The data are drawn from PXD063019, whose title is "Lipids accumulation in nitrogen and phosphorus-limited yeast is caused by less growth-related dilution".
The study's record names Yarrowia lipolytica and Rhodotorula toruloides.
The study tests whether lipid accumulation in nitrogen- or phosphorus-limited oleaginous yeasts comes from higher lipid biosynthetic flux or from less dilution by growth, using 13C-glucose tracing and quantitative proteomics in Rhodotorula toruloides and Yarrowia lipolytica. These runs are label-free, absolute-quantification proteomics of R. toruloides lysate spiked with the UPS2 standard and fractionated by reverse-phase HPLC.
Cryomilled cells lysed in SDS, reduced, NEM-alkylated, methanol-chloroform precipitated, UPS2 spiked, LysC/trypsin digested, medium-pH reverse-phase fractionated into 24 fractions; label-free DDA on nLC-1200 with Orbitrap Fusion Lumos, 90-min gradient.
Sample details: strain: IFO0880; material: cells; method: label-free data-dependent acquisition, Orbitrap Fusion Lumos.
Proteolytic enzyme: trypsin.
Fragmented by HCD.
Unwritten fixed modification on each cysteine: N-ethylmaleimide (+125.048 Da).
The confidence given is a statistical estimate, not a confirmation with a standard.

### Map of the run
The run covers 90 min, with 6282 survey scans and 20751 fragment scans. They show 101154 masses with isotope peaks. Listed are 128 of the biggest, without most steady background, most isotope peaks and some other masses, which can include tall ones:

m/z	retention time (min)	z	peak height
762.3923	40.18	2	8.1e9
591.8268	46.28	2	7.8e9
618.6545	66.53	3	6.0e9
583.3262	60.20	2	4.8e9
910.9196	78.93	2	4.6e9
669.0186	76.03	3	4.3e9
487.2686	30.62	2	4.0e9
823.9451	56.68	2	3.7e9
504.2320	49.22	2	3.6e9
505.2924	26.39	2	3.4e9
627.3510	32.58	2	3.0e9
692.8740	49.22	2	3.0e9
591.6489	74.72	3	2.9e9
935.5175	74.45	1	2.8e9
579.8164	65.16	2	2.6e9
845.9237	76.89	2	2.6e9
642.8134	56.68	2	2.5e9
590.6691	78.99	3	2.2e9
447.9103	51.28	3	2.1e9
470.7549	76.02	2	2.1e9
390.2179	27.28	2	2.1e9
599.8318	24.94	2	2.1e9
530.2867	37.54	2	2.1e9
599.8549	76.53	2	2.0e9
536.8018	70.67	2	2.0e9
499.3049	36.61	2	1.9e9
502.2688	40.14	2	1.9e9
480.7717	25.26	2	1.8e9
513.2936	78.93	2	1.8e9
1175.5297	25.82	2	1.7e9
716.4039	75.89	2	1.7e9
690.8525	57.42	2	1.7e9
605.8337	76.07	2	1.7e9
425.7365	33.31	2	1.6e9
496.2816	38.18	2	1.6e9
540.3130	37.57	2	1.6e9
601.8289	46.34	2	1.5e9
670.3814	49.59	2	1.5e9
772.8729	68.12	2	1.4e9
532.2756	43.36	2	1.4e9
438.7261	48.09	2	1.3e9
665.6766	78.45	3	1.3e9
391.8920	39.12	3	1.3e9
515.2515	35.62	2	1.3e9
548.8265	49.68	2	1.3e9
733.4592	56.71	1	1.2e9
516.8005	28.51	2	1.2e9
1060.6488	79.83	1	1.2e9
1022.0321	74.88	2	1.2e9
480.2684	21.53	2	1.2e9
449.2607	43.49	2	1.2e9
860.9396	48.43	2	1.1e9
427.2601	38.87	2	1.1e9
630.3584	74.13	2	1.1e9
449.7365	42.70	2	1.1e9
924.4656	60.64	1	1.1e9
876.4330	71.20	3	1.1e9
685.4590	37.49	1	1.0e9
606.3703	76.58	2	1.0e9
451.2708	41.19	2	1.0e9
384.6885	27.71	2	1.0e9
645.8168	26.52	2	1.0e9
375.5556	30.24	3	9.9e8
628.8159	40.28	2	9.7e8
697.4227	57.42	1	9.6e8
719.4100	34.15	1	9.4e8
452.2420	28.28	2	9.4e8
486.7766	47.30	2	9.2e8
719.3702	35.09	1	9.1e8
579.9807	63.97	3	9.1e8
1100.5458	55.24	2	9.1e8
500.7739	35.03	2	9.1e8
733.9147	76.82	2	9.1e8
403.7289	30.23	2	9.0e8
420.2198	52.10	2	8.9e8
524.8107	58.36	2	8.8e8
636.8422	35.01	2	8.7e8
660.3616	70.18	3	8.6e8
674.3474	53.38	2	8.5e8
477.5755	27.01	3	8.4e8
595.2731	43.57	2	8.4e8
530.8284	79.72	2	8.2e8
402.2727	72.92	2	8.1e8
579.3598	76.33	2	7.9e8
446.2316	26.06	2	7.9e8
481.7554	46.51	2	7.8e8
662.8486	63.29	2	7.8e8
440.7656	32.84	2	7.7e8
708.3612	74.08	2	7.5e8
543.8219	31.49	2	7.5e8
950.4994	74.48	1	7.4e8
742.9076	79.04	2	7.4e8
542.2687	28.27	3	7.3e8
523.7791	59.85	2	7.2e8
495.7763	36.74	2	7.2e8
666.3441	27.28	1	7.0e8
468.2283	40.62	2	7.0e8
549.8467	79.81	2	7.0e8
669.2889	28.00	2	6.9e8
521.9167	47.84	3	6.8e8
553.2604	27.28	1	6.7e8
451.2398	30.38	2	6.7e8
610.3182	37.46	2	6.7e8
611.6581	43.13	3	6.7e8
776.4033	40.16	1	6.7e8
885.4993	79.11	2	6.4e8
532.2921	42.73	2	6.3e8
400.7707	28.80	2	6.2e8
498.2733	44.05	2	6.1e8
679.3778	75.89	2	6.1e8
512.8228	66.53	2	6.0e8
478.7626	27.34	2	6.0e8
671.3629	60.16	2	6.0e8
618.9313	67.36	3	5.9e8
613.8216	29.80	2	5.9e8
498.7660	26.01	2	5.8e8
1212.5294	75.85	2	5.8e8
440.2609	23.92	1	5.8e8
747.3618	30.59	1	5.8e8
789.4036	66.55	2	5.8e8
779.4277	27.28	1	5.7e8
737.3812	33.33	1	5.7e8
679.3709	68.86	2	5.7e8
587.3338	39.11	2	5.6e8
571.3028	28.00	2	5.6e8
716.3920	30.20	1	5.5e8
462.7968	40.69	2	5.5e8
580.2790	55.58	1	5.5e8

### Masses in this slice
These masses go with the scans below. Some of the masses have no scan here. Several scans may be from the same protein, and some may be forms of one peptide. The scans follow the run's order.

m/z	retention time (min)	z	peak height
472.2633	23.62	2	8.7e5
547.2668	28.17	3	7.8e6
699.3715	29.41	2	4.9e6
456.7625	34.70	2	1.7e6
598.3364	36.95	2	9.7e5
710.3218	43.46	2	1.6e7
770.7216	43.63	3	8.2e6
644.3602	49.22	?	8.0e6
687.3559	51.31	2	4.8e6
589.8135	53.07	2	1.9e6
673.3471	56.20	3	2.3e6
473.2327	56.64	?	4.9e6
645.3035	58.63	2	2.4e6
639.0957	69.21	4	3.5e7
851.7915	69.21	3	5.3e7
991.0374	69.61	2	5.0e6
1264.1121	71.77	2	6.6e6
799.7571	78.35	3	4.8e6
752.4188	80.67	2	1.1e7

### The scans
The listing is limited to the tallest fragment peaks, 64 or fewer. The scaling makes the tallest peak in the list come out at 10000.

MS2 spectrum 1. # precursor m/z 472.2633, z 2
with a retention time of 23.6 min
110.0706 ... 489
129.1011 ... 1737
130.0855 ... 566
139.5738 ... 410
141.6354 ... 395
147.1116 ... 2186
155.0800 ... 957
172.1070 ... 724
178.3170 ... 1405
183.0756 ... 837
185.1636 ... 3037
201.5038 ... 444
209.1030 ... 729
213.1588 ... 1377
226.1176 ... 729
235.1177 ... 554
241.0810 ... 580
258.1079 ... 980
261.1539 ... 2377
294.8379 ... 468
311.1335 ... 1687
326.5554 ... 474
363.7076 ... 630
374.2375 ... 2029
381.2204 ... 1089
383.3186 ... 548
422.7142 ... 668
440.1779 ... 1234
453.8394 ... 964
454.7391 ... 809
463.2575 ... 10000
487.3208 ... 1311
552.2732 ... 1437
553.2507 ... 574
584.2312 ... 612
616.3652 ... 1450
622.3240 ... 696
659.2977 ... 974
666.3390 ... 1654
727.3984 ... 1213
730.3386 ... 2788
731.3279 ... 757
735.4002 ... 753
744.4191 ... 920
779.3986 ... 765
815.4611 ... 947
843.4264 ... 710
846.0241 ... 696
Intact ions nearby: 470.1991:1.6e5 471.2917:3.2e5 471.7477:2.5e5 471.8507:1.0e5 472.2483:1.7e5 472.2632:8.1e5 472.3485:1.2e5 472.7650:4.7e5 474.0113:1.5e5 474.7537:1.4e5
Putative peptide: QAQELINK, high, 99%
Protein: Mitochondrial import inner membrane translocase subunit TIM13 (FGENESH: predicted gene_13.277, A0A0K3CTN8)
Annotated peaks: 463.2575 (prec-H2O 2+), 261.1539 (y2), 147.1116 (y1), 374.2375 (y3), 129.1011 (y1-H2O), 311.1335 (b3-NH3), 666.3390 (b6-NH3), 616.3652 (y5), 552.2732 (b5-H2O), 487.3208 (y4), 440.1779 (b4-NH3), 727.3984 (y6-NH3), 258.1079 (internal QE), 815.4611 (y7), 744.4191 (y6), 183.0756 (b2-NH3), 779.3986 (b7-H2O), 172.1070 (a2), 363.7076 (y6-H2O 2+), 130.0855 (y1-NH3)

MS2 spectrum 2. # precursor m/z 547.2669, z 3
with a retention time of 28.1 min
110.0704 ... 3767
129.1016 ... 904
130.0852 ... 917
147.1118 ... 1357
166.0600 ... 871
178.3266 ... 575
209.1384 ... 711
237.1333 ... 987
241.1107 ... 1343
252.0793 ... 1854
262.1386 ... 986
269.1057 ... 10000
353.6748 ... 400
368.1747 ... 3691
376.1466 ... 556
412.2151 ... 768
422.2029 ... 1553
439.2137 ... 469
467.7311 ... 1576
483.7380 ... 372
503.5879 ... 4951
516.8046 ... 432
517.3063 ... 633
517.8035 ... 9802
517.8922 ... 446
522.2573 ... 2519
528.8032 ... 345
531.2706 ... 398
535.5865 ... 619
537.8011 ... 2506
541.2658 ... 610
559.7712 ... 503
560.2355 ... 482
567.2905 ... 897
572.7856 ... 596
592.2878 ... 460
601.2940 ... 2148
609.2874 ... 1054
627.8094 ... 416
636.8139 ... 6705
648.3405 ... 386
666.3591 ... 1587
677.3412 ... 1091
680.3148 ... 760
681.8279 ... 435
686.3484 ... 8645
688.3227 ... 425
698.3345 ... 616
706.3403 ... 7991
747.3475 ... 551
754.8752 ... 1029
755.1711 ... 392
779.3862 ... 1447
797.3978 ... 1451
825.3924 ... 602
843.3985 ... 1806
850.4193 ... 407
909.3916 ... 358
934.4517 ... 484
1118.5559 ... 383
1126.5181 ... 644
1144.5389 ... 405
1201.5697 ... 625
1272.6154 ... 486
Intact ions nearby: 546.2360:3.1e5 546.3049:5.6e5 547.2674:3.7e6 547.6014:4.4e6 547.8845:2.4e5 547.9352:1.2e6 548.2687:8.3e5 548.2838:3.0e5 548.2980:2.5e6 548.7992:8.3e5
Putative peptide: MHVAGTTVHPSPYDK, high, 99%
Protein: ubiquitinyl hydrolase 1 (FGENESH: predicted gene_7.201, A0A0K3CHG9)
Annotated peaks: 269.1057 (b2), 686.3484 (y13 2+), 706.3403 (y6), 636.8139 (y12 2+), 503.5879 (y14 3+), 110.0704 (imm. H), 368.1747 (b3), 522.2573 (y4), 601.2940 (y11 2+), 843.3985 (y7), 467.7311 (b9 2+), 422.2029 (y7 2+), 797.3978 (b8), 779.3862 (b8-H2O), 147.1118 (y1), 241.1107 (a2), 677.3412 (y13-H2O 2+), 609.2874 (y5), 754.8752 (y14 2+), 237.1333 (internal HV), 262.1386 (y2), 130.0852 (y1-NH3), 129.1016 (y1-H2O), 680.3148 (b7-H2O), 209.1384 (internal HV-CO), 1201.5697 (y11), 698.3345 (b7), 541.2658 (prec-H2O 3+), 825.3924 (y7-H2O), 572.7856 (y10 2+), 376.1466 (internal PYD), 747.3475 (b14 2+), 559.7712 (b11 2+), 1272.6154 (y12), 934.4517 (b9), 560.2355 (internal PSPYD), 439.2137 (b4), 592.2878 (y11-H2O 2+), 688.3227 (y6-H2O), 627.8094 (y12-H2O 2+), 353.6748 (y6 2+), 1118.5559 (b11)

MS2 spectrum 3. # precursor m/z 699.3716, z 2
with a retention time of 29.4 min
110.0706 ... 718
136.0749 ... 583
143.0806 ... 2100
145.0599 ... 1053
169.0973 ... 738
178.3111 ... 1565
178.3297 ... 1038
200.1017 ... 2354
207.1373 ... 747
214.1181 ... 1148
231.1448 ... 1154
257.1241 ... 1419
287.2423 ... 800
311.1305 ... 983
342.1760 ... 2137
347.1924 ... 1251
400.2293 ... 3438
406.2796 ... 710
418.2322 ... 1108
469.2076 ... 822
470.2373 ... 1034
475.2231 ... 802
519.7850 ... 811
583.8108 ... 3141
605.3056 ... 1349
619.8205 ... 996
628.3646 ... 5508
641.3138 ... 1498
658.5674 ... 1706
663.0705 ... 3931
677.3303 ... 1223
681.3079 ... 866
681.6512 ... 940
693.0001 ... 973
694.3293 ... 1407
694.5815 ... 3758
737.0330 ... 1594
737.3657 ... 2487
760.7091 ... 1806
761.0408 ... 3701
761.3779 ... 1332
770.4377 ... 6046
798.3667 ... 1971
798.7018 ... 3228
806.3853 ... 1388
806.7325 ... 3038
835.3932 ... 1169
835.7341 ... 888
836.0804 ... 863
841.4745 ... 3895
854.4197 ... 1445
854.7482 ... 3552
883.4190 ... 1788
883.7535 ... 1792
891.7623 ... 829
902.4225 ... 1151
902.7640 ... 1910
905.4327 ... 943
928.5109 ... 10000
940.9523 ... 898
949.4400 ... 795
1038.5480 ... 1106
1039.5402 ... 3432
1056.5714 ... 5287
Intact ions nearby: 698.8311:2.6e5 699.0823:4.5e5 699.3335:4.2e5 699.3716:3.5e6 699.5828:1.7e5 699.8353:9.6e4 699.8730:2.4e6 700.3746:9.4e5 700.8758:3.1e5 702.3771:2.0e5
Putative peptide: AAAQQSAAAPLAAQ(deam)K, high, 98%
Protein: Nuclear segregation protein Bfr1 (FGENESH: predicted gene_11.119, A0A0K3CM39)
Annotated peaks: 928.5109 (y10), 770.4377 (y8), 628.3646 (y6), 1056.5714 (y11), 841.4745 (y9), 1039.5402 (y11-NH3), 583.8108 (y12-H2O 2+), 342.1760 (b4), 143.0806 (b2), 347.1924 (y3), 214.1181 (b3), 418.2322 (y4), 1038.5480 (y11-H2O), 470.2373 (b5), 619.8205 (y13-NH3 2+), 519.7850 (y11-H2O 2+)

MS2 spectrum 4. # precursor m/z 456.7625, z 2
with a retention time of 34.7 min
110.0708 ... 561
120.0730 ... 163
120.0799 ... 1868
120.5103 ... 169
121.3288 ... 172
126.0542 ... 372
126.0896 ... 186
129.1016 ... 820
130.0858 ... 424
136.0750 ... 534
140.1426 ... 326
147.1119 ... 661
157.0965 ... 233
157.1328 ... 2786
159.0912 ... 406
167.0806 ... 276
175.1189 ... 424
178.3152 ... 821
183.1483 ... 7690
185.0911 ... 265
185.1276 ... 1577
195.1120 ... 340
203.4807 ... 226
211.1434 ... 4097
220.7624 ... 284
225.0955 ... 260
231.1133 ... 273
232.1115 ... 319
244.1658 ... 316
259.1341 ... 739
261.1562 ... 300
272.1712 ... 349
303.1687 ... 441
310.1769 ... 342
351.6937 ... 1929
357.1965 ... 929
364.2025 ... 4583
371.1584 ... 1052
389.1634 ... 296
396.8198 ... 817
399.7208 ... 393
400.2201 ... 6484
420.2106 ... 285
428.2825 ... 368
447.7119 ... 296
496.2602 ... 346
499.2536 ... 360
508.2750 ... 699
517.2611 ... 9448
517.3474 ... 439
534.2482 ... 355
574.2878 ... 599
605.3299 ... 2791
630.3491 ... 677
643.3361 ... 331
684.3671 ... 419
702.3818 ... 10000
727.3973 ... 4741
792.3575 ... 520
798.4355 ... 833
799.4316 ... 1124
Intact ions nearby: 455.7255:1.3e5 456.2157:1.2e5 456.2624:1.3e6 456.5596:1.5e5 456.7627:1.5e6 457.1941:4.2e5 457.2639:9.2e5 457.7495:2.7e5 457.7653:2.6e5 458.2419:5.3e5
Putative peptide: LPPPPTYK, fairly high, 90%
Protein: tRNA (guanine(26)-N(2))-dimethyltransferase (FGENESH: predicted gene_15.164, A0A0K3CQN6)
Annotated peaks: 702.3818 (y6), 183.1483 (a2), 400.2201 (y7 2+), 211.1434 (b2), 605.3299 (y5), 351.6937 (y6 2+), 799.4316 (y7), 129.1016 (y1-H2O), 508.2750 (y4), 147.1119 (y1), 136.0750 (imm. Y), 303.1687 (y5 2+), 130.0858 (y1-NH3), 684.3671 (y6-H2O), 310.1769 (y2), 195.1120 (internal PP)

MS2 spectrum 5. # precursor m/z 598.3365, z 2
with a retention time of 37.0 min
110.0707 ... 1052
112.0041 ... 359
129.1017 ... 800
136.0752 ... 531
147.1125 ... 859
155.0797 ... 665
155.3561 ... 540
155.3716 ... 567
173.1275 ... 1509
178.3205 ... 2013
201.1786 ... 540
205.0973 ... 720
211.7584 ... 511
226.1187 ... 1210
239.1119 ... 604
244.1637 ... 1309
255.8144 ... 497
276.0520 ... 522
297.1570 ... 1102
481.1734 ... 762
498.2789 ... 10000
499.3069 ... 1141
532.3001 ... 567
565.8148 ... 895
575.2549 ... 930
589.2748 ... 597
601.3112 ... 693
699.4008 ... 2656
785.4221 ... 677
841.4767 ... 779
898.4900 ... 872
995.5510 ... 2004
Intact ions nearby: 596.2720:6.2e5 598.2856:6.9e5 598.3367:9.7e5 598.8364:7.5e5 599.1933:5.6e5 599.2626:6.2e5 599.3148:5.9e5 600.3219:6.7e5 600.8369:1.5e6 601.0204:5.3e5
Putative peptide: TVPGAAPSGPLTK, fairly high, 90%
Protein: Nuclear segregation protein Bfr1 (FGENESH: predicted gene_11.119, A0A0K3CM39)
Annotated peaks: 498.2789 (y11 2+), 699.4008 (y7), 995.5510 (y11), 173.1275 (a2), 226.1187 (internal PGA), 297.1570 (internal PGAA), 898.4900 (y10), 147.1125 (y1), 129.1017 (y1-H2O), 841.4767 (y9), 155.0797 (internal PG)

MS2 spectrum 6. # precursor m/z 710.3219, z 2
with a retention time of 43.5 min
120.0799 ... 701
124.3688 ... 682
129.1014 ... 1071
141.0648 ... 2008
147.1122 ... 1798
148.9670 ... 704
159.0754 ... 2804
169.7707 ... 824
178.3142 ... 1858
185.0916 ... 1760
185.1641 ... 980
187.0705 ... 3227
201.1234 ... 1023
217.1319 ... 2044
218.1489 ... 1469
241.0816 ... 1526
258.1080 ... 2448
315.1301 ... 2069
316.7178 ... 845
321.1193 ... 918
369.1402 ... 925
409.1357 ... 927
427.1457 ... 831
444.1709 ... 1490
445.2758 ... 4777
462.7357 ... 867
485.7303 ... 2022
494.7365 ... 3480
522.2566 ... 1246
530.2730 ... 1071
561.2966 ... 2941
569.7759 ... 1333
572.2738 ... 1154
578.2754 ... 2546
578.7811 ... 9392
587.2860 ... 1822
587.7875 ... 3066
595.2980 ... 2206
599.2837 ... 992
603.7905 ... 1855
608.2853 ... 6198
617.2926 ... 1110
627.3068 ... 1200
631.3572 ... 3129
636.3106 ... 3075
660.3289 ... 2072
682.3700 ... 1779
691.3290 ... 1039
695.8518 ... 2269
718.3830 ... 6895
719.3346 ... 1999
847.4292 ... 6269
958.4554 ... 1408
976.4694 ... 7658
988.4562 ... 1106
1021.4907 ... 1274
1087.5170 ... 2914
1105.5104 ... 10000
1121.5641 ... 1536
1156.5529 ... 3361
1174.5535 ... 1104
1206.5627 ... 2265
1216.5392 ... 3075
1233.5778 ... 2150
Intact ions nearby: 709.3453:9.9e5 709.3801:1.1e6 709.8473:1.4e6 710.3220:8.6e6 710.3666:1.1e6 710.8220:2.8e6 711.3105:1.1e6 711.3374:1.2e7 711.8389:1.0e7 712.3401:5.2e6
Putative peptide: GEQEEESWGGLAK, high, 99%
Protein: Nuclear segregation protein Bfr1 (FGENESH: predicted gene_11.119, A0A0K3CM39)
Annotated peaks: 1105.5104 (y10), 976.4694 (y9), 718.3830 (y7), 847.4292 (y8), 608.2853 (y11-H2O 2+), 445.2758 (y5), 187.0705 (b2), 631.3572 (y6), 1216.5392 (y11-NH3), 159.0754 (a2), 258.1080 (internal EQ), 1233.5778 (y11), 315.1301 (b3), 147.1122 (y1), 444.1709 (b4), 218.1489 (y2), 958.4554 (y9-H2O), 617.2926 (y11 2+), 129.1014 (y1-H2O), 201.1234 (y2-NH3), 427.1457 (b4-NH3)

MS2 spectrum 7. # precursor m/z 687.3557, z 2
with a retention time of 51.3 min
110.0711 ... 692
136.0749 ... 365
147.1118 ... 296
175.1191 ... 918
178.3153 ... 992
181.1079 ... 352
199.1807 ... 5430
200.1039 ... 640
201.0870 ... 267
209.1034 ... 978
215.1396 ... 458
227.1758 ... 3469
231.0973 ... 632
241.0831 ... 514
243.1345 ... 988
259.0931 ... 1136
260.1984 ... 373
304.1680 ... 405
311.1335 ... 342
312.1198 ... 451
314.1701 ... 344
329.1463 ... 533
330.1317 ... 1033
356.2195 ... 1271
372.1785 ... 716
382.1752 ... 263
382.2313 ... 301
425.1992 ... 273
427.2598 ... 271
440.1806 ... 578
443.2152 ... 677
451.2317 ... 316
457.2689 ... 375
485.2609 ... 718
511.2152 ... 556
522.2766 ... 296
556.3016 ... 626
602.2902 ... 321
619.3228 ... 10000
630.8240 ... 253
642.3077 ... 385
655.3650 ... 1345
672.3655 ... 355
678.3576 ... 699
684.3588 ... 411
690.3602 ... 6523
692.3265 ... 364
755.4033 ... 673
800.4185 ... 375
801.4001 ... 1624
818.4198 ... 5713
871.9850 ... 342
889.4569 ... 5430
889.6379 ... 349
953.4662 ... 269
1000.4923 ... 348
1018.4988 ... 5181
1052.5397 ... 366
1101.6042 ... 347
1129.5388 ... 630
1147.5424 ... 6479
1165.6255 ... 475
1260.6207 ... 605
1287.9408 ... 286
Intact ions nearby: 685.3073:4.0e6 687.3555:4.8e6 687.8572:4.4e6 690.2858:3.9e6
Putative peptide: LLEEAQAPAFER, high, 99%
Protein: Nuclear segregation protein Bfr1 (FGENESH: predicted gene_11.119, A0A0K3CM39)
Annotated peaks: 619.3228 (y5), 690.3602 (y6), 1147.5424 (y10), 818.4198 (y7), 199.1807 (a2), 889.4569 (y8), 1018.4988 (y9), 227.1758 (b2), 801.4001 (y7-NH3), 356.2195 (b3), 259.0931 (internal EE), 330.1317 (internal EEA), 243.1345 (internal LE), 175.1191 (y1), 485.2609 (b4), 372.1785 (internal LEE), 678.3576 (prec-H2O 2+), 443.2152 (internal LEEA), 755.4033 (b7), 200.1039 (internal AQ), 231.0973 (internal EE-CO), 1129.5388 (y10-H2O), 556.3016 (b5), 1260.6207 (y11), 329.1463 (internal EAQ), 241.0831 (internal EE-H2O), 215.1396 (internal LE-CO), 312.1198 (internal EEA-H2O), 684.3588 (b6), 457.2689 (a4), 1052.5397 (b10-H2O), 1000.4923 (y9-H2O), 311.1335 (internal EAQ-H2O), 602.2902 (y5-NH3), 451.2317 (y3), 201.0870 (internal EA)

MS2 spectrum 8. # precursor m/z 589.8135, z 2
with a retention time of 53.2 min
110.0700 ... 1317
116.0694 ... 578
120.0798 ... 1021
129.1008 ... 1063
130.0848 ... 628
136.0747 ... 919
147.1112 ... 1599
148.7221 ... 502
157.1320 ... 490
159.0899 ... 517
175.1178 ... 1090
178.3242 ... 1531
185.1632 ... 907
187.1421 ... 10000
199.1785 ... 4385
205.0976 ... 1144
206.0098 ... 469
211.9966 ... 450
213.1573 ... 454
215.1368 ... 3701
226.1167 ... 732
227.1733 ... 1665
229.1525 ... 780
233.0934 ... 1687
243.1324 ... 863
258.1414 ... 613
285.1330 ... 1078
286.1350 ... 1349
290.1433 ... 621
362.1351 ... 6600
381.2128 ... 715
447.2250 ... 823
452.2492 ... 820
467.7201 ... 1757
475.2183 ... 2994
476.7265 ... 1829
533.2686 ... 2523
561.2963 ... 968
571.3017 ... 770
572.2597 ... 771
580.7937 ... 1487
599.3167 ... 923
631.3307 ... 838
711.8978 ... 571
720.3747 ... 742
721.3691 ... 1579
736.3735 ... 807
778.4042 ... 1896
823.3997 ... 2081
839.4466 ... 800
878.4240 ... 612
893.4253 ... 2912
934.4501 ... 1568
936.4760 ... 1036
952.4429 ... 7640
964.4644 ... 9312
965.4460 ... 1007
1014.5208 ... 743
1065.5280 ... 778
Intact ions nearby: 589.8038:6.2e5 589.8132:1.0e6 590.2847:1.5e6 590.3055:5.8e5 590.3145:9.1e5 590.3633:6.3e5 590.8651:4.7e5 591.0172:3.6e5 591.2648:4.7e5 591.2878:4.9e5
Putative peptide: LIESHFASFK, high, 99%
Protein: Phenylalanine--tRNA ligase, mitochondrial (FGENESH: predicted gene_3.572, A0A0K3CCH3)
Annotated peaks: 952.4429 (y8), 199.1785 (a2), 533.2686 (y9 2+), 823.3997 (y7), 476.7265 (y8 2+), 467.7201 (y8-H2O 2+), 227.1733 (b2), 147.1112 (y1), 934.4501 (y8-H2O), 580.7937 (prec-H2O 2+), 110.0700 (imm. H), 129.1008 (y1-H2O), 120.0798 (imm. F), 599.3167 (y5), 452.2492 (y4), 736.3735 (y6), 1065.5280 (y9), 381.2128 (y3), 130.0848 (y1-NH3)

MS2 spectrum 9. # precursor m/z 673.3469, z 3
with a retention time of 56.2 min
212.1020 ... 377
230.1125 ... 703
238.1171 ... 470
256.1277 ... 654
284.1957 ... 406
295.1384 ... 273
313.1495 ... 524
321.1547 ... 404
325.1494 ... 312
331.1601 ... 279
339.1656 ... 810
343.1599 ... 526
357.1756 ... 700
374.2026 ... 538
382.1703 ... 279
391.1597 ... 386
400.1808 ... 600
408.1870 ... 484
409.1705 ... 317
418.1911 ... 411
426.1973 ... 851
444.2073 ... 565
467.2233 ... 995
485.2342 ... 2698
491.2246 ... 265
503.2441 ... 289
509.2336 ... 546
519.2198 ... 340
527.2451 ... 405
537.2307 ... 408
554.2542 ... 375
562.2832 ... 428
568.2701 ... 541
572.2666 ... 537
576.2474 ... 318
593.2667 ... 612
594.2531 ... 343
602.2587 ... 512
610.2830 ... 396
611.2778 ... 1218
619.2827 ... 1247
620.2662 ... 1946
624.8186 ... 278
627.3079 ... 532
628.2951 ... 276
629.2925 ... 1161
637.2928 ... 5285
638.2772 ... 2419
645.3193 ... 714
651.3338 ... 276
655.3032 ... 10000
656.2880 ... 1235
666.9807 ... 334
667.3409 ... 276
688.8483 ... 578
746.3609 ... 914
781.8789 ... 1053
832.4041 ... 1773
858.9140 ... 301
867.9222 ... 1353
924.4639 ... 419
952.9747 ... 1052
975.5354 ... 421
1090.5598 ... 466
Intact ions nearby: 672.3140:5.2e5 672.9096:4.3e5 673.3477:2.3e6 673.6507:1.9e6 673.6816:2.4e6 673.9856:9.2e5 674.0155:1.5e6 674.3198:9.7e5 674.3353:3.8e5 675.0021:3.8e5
Putative peptide: IGLATADGASAN(deam)GGSLFNRPK, high, 98%
Protein: Nuclear segregation protein Bfr1 (FGENESH: predicted gene_11.119, A0A0K3CM39)
Annotated peaks: 832.4041 (y17 2+), 867.9222 (y18 2+), 781.8789 (y16 2+), 952.9747 (y20 2+), 746.3609 (y15 2+), 688.8483 (y14 2+), 1090.5598 (y10), 975.5354 (y9), 924.4639 (y19 2+), 284.1957 (b3), 858.9140 (y18-H2O 2+), 624.8186 (y12 2+), 651.3338 (y13-H2O 2+), 667.3409 (prec-H2O 3+)

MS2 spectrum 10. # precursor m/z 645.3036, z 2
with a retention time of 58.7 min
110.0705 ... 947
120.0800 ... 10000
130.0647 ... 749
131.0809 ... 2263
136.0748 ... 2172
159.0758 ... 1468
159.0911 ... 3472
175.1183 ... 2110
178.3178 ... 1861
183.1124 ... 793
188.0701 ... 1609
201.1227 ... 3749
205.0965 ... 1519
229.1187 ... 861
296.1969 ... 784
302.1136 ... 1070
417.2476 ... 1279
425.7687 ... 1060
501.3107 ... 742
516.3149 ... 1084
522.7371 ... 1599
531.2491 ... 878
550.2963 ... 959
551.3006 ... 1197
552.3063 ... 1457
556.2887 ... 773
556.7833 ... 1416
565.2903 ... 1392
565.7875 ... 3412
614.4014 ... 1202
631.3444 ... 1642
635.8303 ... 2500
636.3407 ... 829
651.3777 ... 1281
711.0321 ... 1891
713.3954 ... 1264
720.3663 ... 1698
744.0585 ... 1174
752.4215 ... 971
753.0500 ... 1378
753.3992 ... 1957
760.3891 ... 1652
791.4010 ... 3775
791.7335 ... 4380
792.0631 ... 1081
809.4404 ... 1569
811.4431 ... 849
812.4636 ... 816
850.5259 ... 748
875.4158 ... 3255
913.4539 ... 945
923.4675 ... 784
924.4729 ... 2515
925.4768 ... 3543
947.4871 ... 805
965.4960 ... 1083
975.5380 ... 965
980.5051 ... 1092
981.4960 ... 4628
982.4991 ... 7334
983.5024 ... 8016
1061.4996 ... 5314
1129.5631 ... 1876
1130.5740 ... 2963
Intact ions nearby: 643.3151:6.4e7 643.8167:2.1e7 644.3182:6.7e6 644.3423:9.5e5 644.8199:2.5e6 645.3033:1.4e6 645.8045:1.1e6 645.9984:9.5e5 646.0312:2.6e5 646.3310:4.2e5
Putative peptide: EVWDEDVELR, fairly high, 95%
Protein: BY PROTMAP: gi|472588676|gb|EMS26148.1| tubulin/FtsZ, GTPase domain containing protein [Rhodosporidium toruloides NP11] gi|647396465|emb|CDR38694.1| RHTO0S03e12266g1_1 [Rhodosporidium toruloides] (FGENESH: predicted gene_17.37, A0A0K3CQQ7)
Annotated peaks: 1061.4996 (y8), 201.1227 (a2), 159.0911 (imm. W), 875.4158 (y7), 175.1183 (y1), 760.3891 (y6), 631.3444 (y5), 522.7371 (y8-NH3 2+), 417.2476 (y3), 516.3149 (y4), 531.2491 (y8 2+), 229.1187 (b2)

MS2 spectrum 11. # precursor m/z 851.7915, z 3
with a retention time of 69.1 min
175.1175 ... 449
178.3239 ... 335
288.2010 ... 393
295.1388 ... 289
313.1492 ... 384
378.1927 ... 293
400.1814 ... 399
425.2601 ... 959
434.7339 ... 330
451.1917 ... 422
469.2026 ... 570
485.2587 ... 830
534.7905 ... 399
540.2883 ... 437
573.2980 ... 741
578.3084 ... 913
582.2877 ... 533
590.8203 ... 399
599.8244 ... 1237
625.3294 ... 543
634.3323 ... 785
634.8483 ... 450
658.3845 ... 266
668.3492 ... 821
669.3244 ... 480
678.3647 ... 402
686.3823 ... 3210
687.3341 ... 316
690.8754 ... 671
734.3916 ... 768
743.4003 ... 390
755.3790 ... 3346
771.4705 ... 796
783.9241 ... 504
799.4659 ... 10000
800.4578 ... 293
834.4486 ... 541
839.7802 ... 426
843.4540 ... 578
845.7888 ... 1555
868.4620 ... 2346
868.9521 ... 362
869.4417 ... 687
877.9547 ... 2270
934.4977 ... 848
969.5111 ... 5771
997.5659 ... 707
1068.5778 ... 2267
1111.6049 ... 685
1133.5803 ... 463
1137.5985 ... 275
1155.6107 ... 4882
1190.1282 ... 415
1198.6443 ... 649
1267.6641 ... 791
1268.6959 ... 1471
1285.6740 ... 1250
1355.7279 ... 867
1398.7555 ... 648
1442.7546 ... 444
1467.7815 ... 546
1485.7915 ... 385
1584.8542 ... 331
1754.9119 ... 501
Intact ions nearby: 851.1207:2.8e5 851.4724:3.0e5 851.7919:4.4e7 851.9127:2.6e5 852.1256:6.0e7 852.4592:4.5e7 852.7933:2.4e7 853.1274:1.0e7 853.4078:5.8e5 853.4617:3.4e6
Putative peptide: RDTSLILPTNSSLSVTLSQDHLR, high, 99%
Protein: Diphosphomevalonate decarboxylase (FGENESH: predicted gene_2.5, A0A0K3C915)
Annotated peaks: 799.4659 (b7), 969.5111 (y8), 1155.6107 (y10), 755.3790 (y6), 686.3823 (b6), 868.4620 (y7), 877.9547 (y16 2+), 1068.5778 (y9), 845.7888 (prec-H2O 3+), 1268.6959 (y11), 1285.6740 (b12), 599.8244 (b11 2+), 425.2601 (y3), 578.3084 (y10 2+), 1355.7279 (y12), 934.4977 (y17 2+), 485.2587 (y8 2+), 668.3492 (y5), 771.4705 (a7), 1267.6641 (b12-H2O), 634.3323 (b12-H2O 2+), 734.3916 (b14-H2O 2+), 573.2980 (b5), 997.5659 (b9), 869.4417 (y16-NH3 2+), 1111.6049 (b10), 690.8754 (b13-H2O 2+), 1198.6443 (b11), 1398.7555 (b13), 843.4540 (b16 2+), 1467.7815 (b14-H2O), 834.4486 (b16-H2O 2+), 783.9241 (b15-H2O 2+), 1754.9119 (y16), 1133.5803 (b21 2+), 634.8483 (y11 2+), 175.1175 (y1), 1442.7546 (y13), 540.2883 (y4), 1190.1282 (b22 2+), 678.3647 (y12 2+), 534.7905 (y9 2+), 400.1814 (internal PTNS), 590.8203 (b11-H2O 2+), 288.2010 (y2), 743.4003 (b14 2+), 1485.7915 (b14), 313.1492 (internal PTN), 868.9521 (y16-H2O 2+), 1584.8542 (b15), 434.7339 (y7 2+), 378.1927 (y6 2+), 295.1388 (internal PTN-H2O), 1137.5985 (y10-H2O), 658.3845 (a6)

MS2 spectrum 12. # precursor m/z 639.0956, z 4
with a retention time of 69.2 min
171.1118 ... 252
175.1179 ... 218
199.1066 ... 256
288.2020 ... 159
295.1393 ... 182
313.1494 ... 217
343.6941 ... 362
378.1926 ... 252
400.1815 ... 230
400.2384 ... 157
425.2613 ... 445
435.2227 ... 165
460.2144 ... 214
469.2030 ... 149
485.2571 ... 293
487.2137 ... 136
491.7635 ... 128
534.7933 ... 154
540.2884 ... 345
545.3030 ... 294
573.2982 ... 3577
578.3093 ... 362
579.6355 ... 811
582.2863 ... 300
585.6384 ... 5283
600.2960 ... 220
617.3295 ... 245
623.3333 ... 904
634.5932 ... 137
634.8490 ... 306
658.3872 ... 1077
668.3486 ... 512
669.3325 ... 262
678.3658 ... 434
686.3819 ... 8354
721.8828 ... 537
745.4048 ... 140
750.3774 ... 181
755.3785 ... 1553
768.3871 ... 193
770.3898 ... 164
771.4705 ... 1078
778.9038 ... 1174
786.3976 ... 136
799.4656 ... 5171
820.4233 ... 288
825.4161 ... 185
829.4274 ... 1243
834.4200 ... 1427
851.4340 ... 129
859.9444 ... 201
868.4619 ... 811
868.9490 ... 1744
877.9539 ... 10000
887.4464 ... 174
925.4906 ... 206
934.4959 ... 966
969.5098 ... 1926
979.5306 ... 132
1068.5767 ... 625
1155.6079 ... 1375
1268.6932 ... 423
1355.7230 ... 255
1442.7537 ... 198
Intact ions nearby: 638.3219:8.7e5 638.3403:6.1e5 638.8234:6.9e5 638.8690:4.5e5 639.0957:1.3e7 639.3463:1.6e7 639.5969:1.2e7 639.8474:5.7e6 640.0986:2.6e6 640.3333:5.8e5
The same neutral mass as scan 11, in a different charge state and at about the same time. The peaks in common include that scan's y10 2+, y11, y11 2+, y12, y12 2+, y13, y16 2+ and y17 2+.
Putative peptide: RDTSLILPTNSSLSVTLSQDHLR, high, 99%
Protein: Diphosphomevalonate decarboxylase (FGENESH: predicted gene_2.5, A0A0K3C915)
Annotated peaks: 877.9539 (y16 2+), 686.3819 (b6), 585.6384 (y16 3+), 799.4656 (b7), 573.2982 (b5), 969.5098 (y8), 868.9490 (y16-H2O 2+), 755.3785 (y6), 1155.6079 (y10), 829.4274 (y15 2+), 778.9038 (y14 2+), 771.4705 (a7), 658.3872 (a6), 934.4959 (y17 2+), 623.3333 (y17 3+), 868.4619 (y7), 1068.5767 (y9), 721.8828 (y13 2+), 668.3486 (y5), 425.2613 (y3), 678.3658 (y12 2+), 1268.6932 (y11), 578.3093 (y10 2+), 343.6941 (b6 2+), 540.2884 (y4), 634.8490 (y11 2+), 545.3030 (a5), 485.2571 (y8 2+), 820.4233 (y15-H2O 2+), 199.1066 (internal PT), 1355.7230 (y12), 171.1118 (internal PT-CO), 378.1926 (y6 2+), 400.1815 (internal PTNS), 600.2960 (internal PTNSSL), 175.1179 (y1), 313.1494 (internal PTN), 460.2144 (b4), 925.4906 (y17-H2O 2+), 1442.7537 (y13), 295.1393 (internal PTN-H2O), 770.3898 (y14-NH3 2+), 288.2020 (y2), 400.2384 (b7 2+), 534.7933 (y9 2+), 634.5932 (prec-H2O 4+), 487.2137 (internal PTNSS), 851.4340 (y7-NH3)

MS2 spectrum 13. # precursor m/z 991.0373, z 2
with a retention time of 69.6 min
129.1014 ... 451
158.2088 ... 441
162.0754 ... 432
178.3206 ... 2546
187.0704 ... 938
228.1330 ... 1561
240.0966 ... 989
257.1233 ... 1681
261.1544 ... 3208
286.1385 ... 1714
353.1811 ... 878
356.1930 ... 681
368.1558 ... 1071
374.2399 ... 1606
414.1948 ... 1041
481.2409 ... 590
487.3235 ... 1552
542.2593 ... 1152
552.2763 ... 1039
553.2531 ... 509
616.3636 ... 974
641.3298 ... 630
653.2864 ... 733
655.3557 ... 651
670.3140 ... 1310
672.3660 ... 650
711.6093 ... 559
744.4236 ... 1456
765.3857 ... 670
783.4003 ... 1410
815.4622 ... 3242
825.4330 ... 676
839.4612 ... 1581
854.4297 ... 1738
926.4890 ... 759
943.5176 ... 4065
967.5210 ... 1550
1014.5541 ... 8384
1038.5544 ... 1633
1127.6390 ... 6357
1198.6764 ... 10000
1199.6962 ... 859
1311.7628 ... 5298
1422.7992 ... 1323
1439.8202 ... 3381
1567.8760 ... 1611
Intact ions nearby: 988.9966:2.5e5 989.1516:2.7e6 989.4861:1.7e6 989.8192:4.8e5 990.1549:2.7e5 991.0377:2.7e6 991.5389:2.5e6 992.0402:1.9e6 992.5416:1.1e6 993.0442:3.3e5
Against scan 1, the neutral mass is about 1037.55 Da heavier. Shared peaks include that scan's y2, y3, y4, y5, y6 and y7.
Putative peptide: GEVQQQLALAQAQELINK, high, 99%
Protein: Mitochondrial import inner membrane translocase subunit TIM13 (FGENESH: predicted gene_13.277, A0A0K3CTN8)
Annotated peaks: 1198.6764 (y11), 1014.5541 (y9), 1127.6390 (y10), 1311.7628 (y12), 943.5176 (y8), 1439.8202 (y13), 815.4622 (y7), 261.1544 (y2), 854.4297 (b8), 286.1385 (b3), 257.1233 (internal QQ), 1038.5544 (b10), 1567.8760 (y14), 374.2399 (y3), 839.4612 (y15-H2O 2+), 228.1330 (internal VQ), 487.3235 (y4), 967.5210 (b9), 744.4236 (y6), 783.4003 (b7), 1422.7992 (y13-NH3), 670.3140 (b6), 542.2593 (b5), 414.1948 (b4), 616.3636 (y5), 187.0704 (b2), 926.4890 (y8-NH3), 653.2864 (b6-NH3), 356.1930 (internal VQQ), 765.3857 (b7-H2O), 129.1014 (y1-H2O)

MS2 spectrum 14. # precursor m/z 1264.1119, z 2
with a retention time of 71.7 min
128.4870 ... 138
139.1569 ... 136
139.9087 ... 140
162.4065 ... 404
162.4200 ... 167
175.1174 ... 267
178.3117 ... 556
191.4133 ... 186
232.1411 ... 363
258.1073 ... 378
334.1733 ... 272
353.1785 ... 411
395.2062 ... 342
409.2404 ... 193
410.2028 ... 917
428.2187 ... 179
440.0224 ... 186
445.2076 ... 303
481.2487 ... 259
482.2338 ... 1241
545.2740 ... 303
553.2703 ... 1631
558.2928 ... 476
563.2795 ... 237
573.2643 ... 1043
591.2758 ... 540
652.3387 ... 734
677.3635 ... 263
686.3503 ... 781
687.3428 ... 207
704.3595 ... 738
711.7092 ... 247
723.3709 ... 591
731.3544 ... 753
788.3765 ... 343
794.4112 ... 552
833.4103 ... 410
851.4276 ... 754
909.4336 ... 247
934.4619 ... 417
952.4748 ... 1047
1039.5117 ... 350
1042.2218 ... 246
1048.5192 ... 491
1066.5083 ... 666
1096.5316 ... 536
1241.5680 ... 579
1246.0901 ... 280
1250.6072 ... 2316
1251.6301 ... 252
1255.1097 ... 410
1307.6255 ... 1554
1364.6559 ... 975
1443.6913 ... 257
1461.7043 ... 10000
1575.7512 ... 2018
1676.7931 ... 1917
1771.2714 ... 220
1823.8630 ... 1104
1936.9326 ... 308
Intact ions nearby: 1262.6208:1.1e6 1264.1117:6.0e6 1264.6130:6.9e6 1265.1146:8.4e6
Putative peptide: EQLGYLFTNPGGPGGSGTAAVASYGR, high, 99%
Protein: FGENESH: predicted gene_3.453 protein (FGENESH: predicted gene_3.453, A0A0K3CG16)
Annotated peaks: 1461.7043 (y17), 1250.6072 (y14), 1575.7512 (b16), 1676.7931 (y19), 553.2703 (y5), 1307.6255 (y15), 482.2338 (y4), 1823.8630 (y20), 952.4748 (b8), 573.2643 (b5-H2O), 1364.6559 (y16), 410.2028 (b4-H2O), 686.3503 (b6-H2O), 851.4276 (b7), 731.3544 (y17 2+), 704.3595 (b6), 652.3387 (y6), 1066.5083 (b9), 723.3709 (y7), 794.4112 (y8), 591.2758 (b5), 1096.5316 (y12), 934.4619 (b8-H2O), 353.1785 (b3-H2O), 833.4103 (b7-H2O), 1255.1097 (prec-H2O 2+), 258.1073 (b2), 232.1411 (y2), 1039.5117 (y11), 788.3765 (y18 2+), 395.2062 (y3), 1936.9326 (y21), 334.1733 (internal LGY), 175.1174 (y1), 1443.6913 (y17-H2O), 563.2795 (a5)

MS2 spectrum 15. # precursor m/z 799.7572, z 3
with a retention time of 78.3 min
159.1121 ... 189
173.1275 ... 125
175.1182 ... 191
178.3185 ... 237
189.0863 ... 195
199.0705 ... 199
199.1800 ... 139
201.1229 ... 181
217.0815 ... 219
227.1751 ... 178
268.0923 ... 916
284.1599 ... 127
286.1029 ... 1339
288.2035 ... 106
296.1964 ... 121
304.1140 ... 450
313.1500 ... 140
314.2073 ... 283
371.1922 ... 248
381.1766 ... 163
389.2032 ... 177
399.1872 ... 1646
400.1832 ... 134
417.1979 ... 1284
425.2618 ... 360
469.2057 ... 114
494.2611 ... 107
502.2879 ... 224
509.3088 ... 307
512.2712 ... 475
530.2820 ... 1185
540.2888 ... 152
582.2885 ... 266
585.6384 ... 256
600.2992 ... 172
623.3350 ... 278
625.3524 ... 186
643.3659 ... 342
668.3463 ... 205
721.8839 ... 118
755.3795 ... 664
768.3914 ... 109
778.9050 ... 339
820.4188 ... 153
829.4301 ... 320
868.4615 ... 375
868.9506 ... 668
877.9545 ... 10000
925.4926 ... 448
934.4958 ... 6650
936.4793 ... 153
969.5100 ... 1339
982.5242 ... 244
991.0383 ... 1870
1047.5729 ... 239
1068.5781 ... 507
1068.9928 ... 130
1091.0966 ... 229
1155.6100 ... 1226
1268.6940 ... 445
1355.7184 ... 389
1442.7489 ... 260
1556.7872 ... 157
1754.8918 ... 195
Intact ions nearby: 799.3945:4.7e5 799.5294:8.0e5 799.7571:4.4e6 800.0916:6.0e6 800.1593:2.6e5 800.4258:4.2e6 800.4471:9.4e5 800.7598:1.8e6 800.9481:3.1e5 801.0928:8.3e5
Against scan 11, this peptide measures about 156.10 Da lighter. Recurring here: that scan's y9, y10, y11, y12, y13, y16, y16 2+ and y17 2+. Moved by the same mass: scan 11's b5 to 417.1979 (b4 here), b6 to 530.2820 (b5 here), b7 to 643.3659 (b6 here).
Putative peptide: DTSLILPTNSSLSVTLSQDHLR, high, 99%
Protein: Diphosphomevalonate decarboxylase (FGENESH: predicted gene_2.5, A0A0K3C915)
Annotated peaks: 877.9545 (y16 2+), 934.4958 (y17 2+), 991.0383 (y18 2+), 399.1872 (b4-H2O), 286.1029 (b3-H2O), 969.5100 (y8), 417.1979 (b4), 1155.6100 (y10), 530.2820 (b5), 868.9506 (y16-H2O 2+), 755.3795 (y6), 1068.5781 (y9), 512.2712 (b5-H2O), 304.1140 (b3), 925.4926 (y17-H2O 2+), 1268.6940 (y11), 1355.7184 (y12), 868.4615 (y7), 425.2618 (y3), 643.3659 (b6), 778.9050 (y14 2+), 829.4301 (y15 2+), 314.2073 (internal SLI), 1442.7489 (y13), 982.5242 (y18-NH3 2+), 1047.5729 (y19 2+), 1091.0966 (y20 2+), 502.2879 (a5), 217.0815 (b2), 668.3463 (y5), 199.0705 (b2-H2O), 189.0863 (a2), 1754.8918 (y16), 175.1182 (y1), 625.3524 (b6-H2O), 201.1229 (internal SL), 227.1751 (internal LI), 389.2032 (a4), 600.2992 (internal PTNSSL), 1556.7872 (y14), 820.4188 (y15-H2O 2+), 540.2888 (y4), 313.1500 (internal PTN), 199.1800 (internal LI-CO), 400.1832 (internal PTNS), 173.1275 (internal SL-CO), 296.1964 (internal SLI-H2O), 721.8839 (y13 2+), 288.2035 (y2)

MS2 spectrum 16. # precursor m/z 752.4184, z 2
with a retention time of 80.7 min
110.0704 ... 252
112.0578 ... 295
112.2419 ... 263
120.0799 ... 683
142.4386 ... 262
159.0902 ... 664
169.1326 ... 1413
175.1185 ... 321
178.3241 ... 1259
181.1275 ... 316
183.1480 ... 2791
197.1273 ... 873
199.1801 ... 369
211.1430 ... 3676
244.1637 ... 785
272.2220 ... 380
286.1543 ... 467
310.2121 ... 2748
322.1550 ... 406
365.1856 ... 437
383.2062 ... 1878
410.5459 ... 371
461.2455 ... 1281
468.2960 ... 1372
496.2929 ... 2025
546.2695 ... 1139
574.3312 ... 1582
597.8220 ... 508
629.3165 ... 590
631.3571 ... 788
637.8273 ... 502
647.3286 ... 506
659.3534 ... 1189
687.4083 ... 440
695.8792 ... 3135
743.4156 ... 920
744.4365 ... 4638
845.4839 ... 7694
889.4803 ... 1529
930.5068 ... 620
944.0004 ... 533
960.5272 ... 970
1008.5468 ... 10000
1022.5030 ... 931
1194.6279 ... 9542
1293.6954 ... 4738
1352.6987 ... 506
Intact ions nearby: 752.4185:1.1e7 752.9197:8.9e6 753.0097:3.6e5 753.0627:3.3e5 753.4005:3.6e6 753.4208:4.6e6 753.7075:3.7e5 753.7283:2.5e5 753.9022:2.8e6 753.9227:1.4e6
Putative peptide: LPVWYTGILTNAR, high, 99%
Protein: BY PROTMAP: gi|472588676|gb|EMS26148.1| tubulin/FtsZ, GTPase domain containing protein [Rhodosporidium toruloides NP11] gi|647396465|emb|CDR38694.1| RHTO0S03e12266g1_1 [Rhodosporidium toruloides] (FGENESH: predicted gene_17.37, A0A0K3CQQ7)
Annotated peaks: 1008.5468 (y9), 1194.6279 (y10), 845.4839 (y8), 1293.6954 (y11), 744.4365 (y7), 211.1430 (b2), 695.8792 (y12 2+), 183.1480 (a2), 310.2121 (b3), 496.2929 (b4), 383.2062 (internal PVW), 574.3312 (y5), 169.1326 (internal PV-CO), 468.2960 (a4), 461.2455 (y4), 659.3534 (b5), 546.2695 (internal PVWY), 743.4156 (prec-H2O 2+), 197.1273 (internal PV), 631.3571 (a5), 159.0902 (imm. W), 930.5068 (b8), 597.8220 (y10 2+), 286.1543 (internal VW), 687.4083 (y6), 175.1185 (y1)

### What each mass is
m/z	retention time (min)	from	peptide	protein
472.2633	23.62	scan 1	QAQELINK	Mitochondrial import inner membrane translocase subunit TIM13 (A0A0K3CTN8)
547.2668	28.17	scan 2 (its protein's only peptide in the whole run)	MHVAGTTVHPSPYDK	ubiquitinyl hydrolase 1 (A0A0K3CHG9) (rests on one peptide)
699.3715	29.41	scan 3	AAAQQSAAAPLAAQ(deam)K	Nuclear segregation protein Bfr1 (A0A0K3CM39)
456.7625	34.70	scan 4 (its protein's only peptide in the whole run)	LPPPPTYK	tRNA (guanine(26)-N(2))-dimethyltransferase (A0A0K3CQN6) (rests on one peptide)
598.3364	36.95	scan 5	TVPGAAPSGPLTK	Nuclear segregation protein Bfr1 (A0A0K3CM39)
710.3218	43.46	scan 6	GEQEEESWGGLAK	Nuclear segregation protein Bfr1 (A0A0K3CM39)
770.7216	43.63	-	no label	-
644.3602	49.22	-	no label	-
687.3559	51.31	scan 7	LLEEAQAPAFER	Nuclear segregation protein Bfr1 (A0A0K3CM39)
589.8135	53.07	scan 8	LIESHFASFK	Phenylalanine--tRNA ligase, mitochondrial (A0A0K3CCH3)
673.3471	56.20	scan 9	IGLATADGASAN(deam)GGSLFNRPK	Nuclear segregation protein Bfr1 (A0A0K3CM39)
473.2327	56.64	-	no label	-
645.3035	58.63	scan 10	EVWDEDVELR	BY PROTMAP: gi|472588676|gb|EMS26148.1| tubulin/FtsZ, GTPase domain containing protein [Rhodosporidium toruloides NP11] gi|647396465|emb|CDR38694.1| RHTO0S03e12266g1_1 [Rhodosporidium toruloides] (A0A0K3CQQ7)
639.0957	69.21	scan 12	RDTSLILPTNSSLSVTLSQDHLR	Diphosphomevalonate decarboxylase (A0A0K3C915)
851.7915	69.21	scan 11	RDTSLILPTNSSLSVTLSQDHLR	Diphosphomevalonate decarboxylase (A0A0K3C915)
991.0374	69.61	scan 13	GEVQQQLALAQAQELINK	Mitochondrial import inner membrane translocase subunit TIM13 (A0A0K3CTN8)
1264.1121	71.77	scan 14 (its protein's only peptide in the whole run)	EQLGYLFTNPGGPGGSGTAAVASYGR	FGENESH: predicted gene_3.453 protein (A0A0K3CG16) (rests on one peptide)
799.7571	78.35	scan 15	DTSLILPTNSSLSVTLSQDHLR	Diphosphomevalonate decarboxylase (A0A0K3C915)
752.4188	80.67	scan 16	LPVWYTGILTNAR	BY PROTMAP: gi|472588676|gb|EMS26148.1| tubulin/FtsZ, GTPase domain containing protein [Rhodosporidium toruloides NP11] gi|647396465|emb|CDR38694.1| RHTO0S03e12266g1_1 [Rhodosporidium toruloides] (A0A0K3CQQ7)

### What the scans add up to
- Scans 1 and 13: 2 peptides of Mitochondrial import inner membrane translocase subunit TIM13 (FGENESH: predicted gene_13.277, A0A0K3CTN8). These scans cover residues 148-165 of its 227 residues.
- Scans 3, 5, 6, 7 and 9: 5 peptides of Nuclear segregation protein Bfr1 (FGENESH: predicted gene_11.119, A0A0K3CM39). These scans cover residues 6-18, 23-37, 323-334, 350-370 and 397-409 of its 560 residues.
- Scans 10 and 16: 2 peptides of BY PROTMAP: gi|472588676|gb|EMS26148.1| tubulin/FtsZ, GTPase domain containing protein [Rhodosporidium toruloides NP11] gi|647396465|emb|CDR38694.1| RHTO0S03e12266g1_1 [Rhodosporidium toruloides] (FGENESH: predicted gene_17.37, A0A0K3CQQ7). These scans cover residues 100-109 and 158-170 of its 545 residues.
- Scans 11, 12 and 15: 2 peptides of Diphosphomevalonate decarboxylase (FGENESH: predicted gene_2.5, A0A0K3C915). These scans cover residues 26-48 of its 412 residues.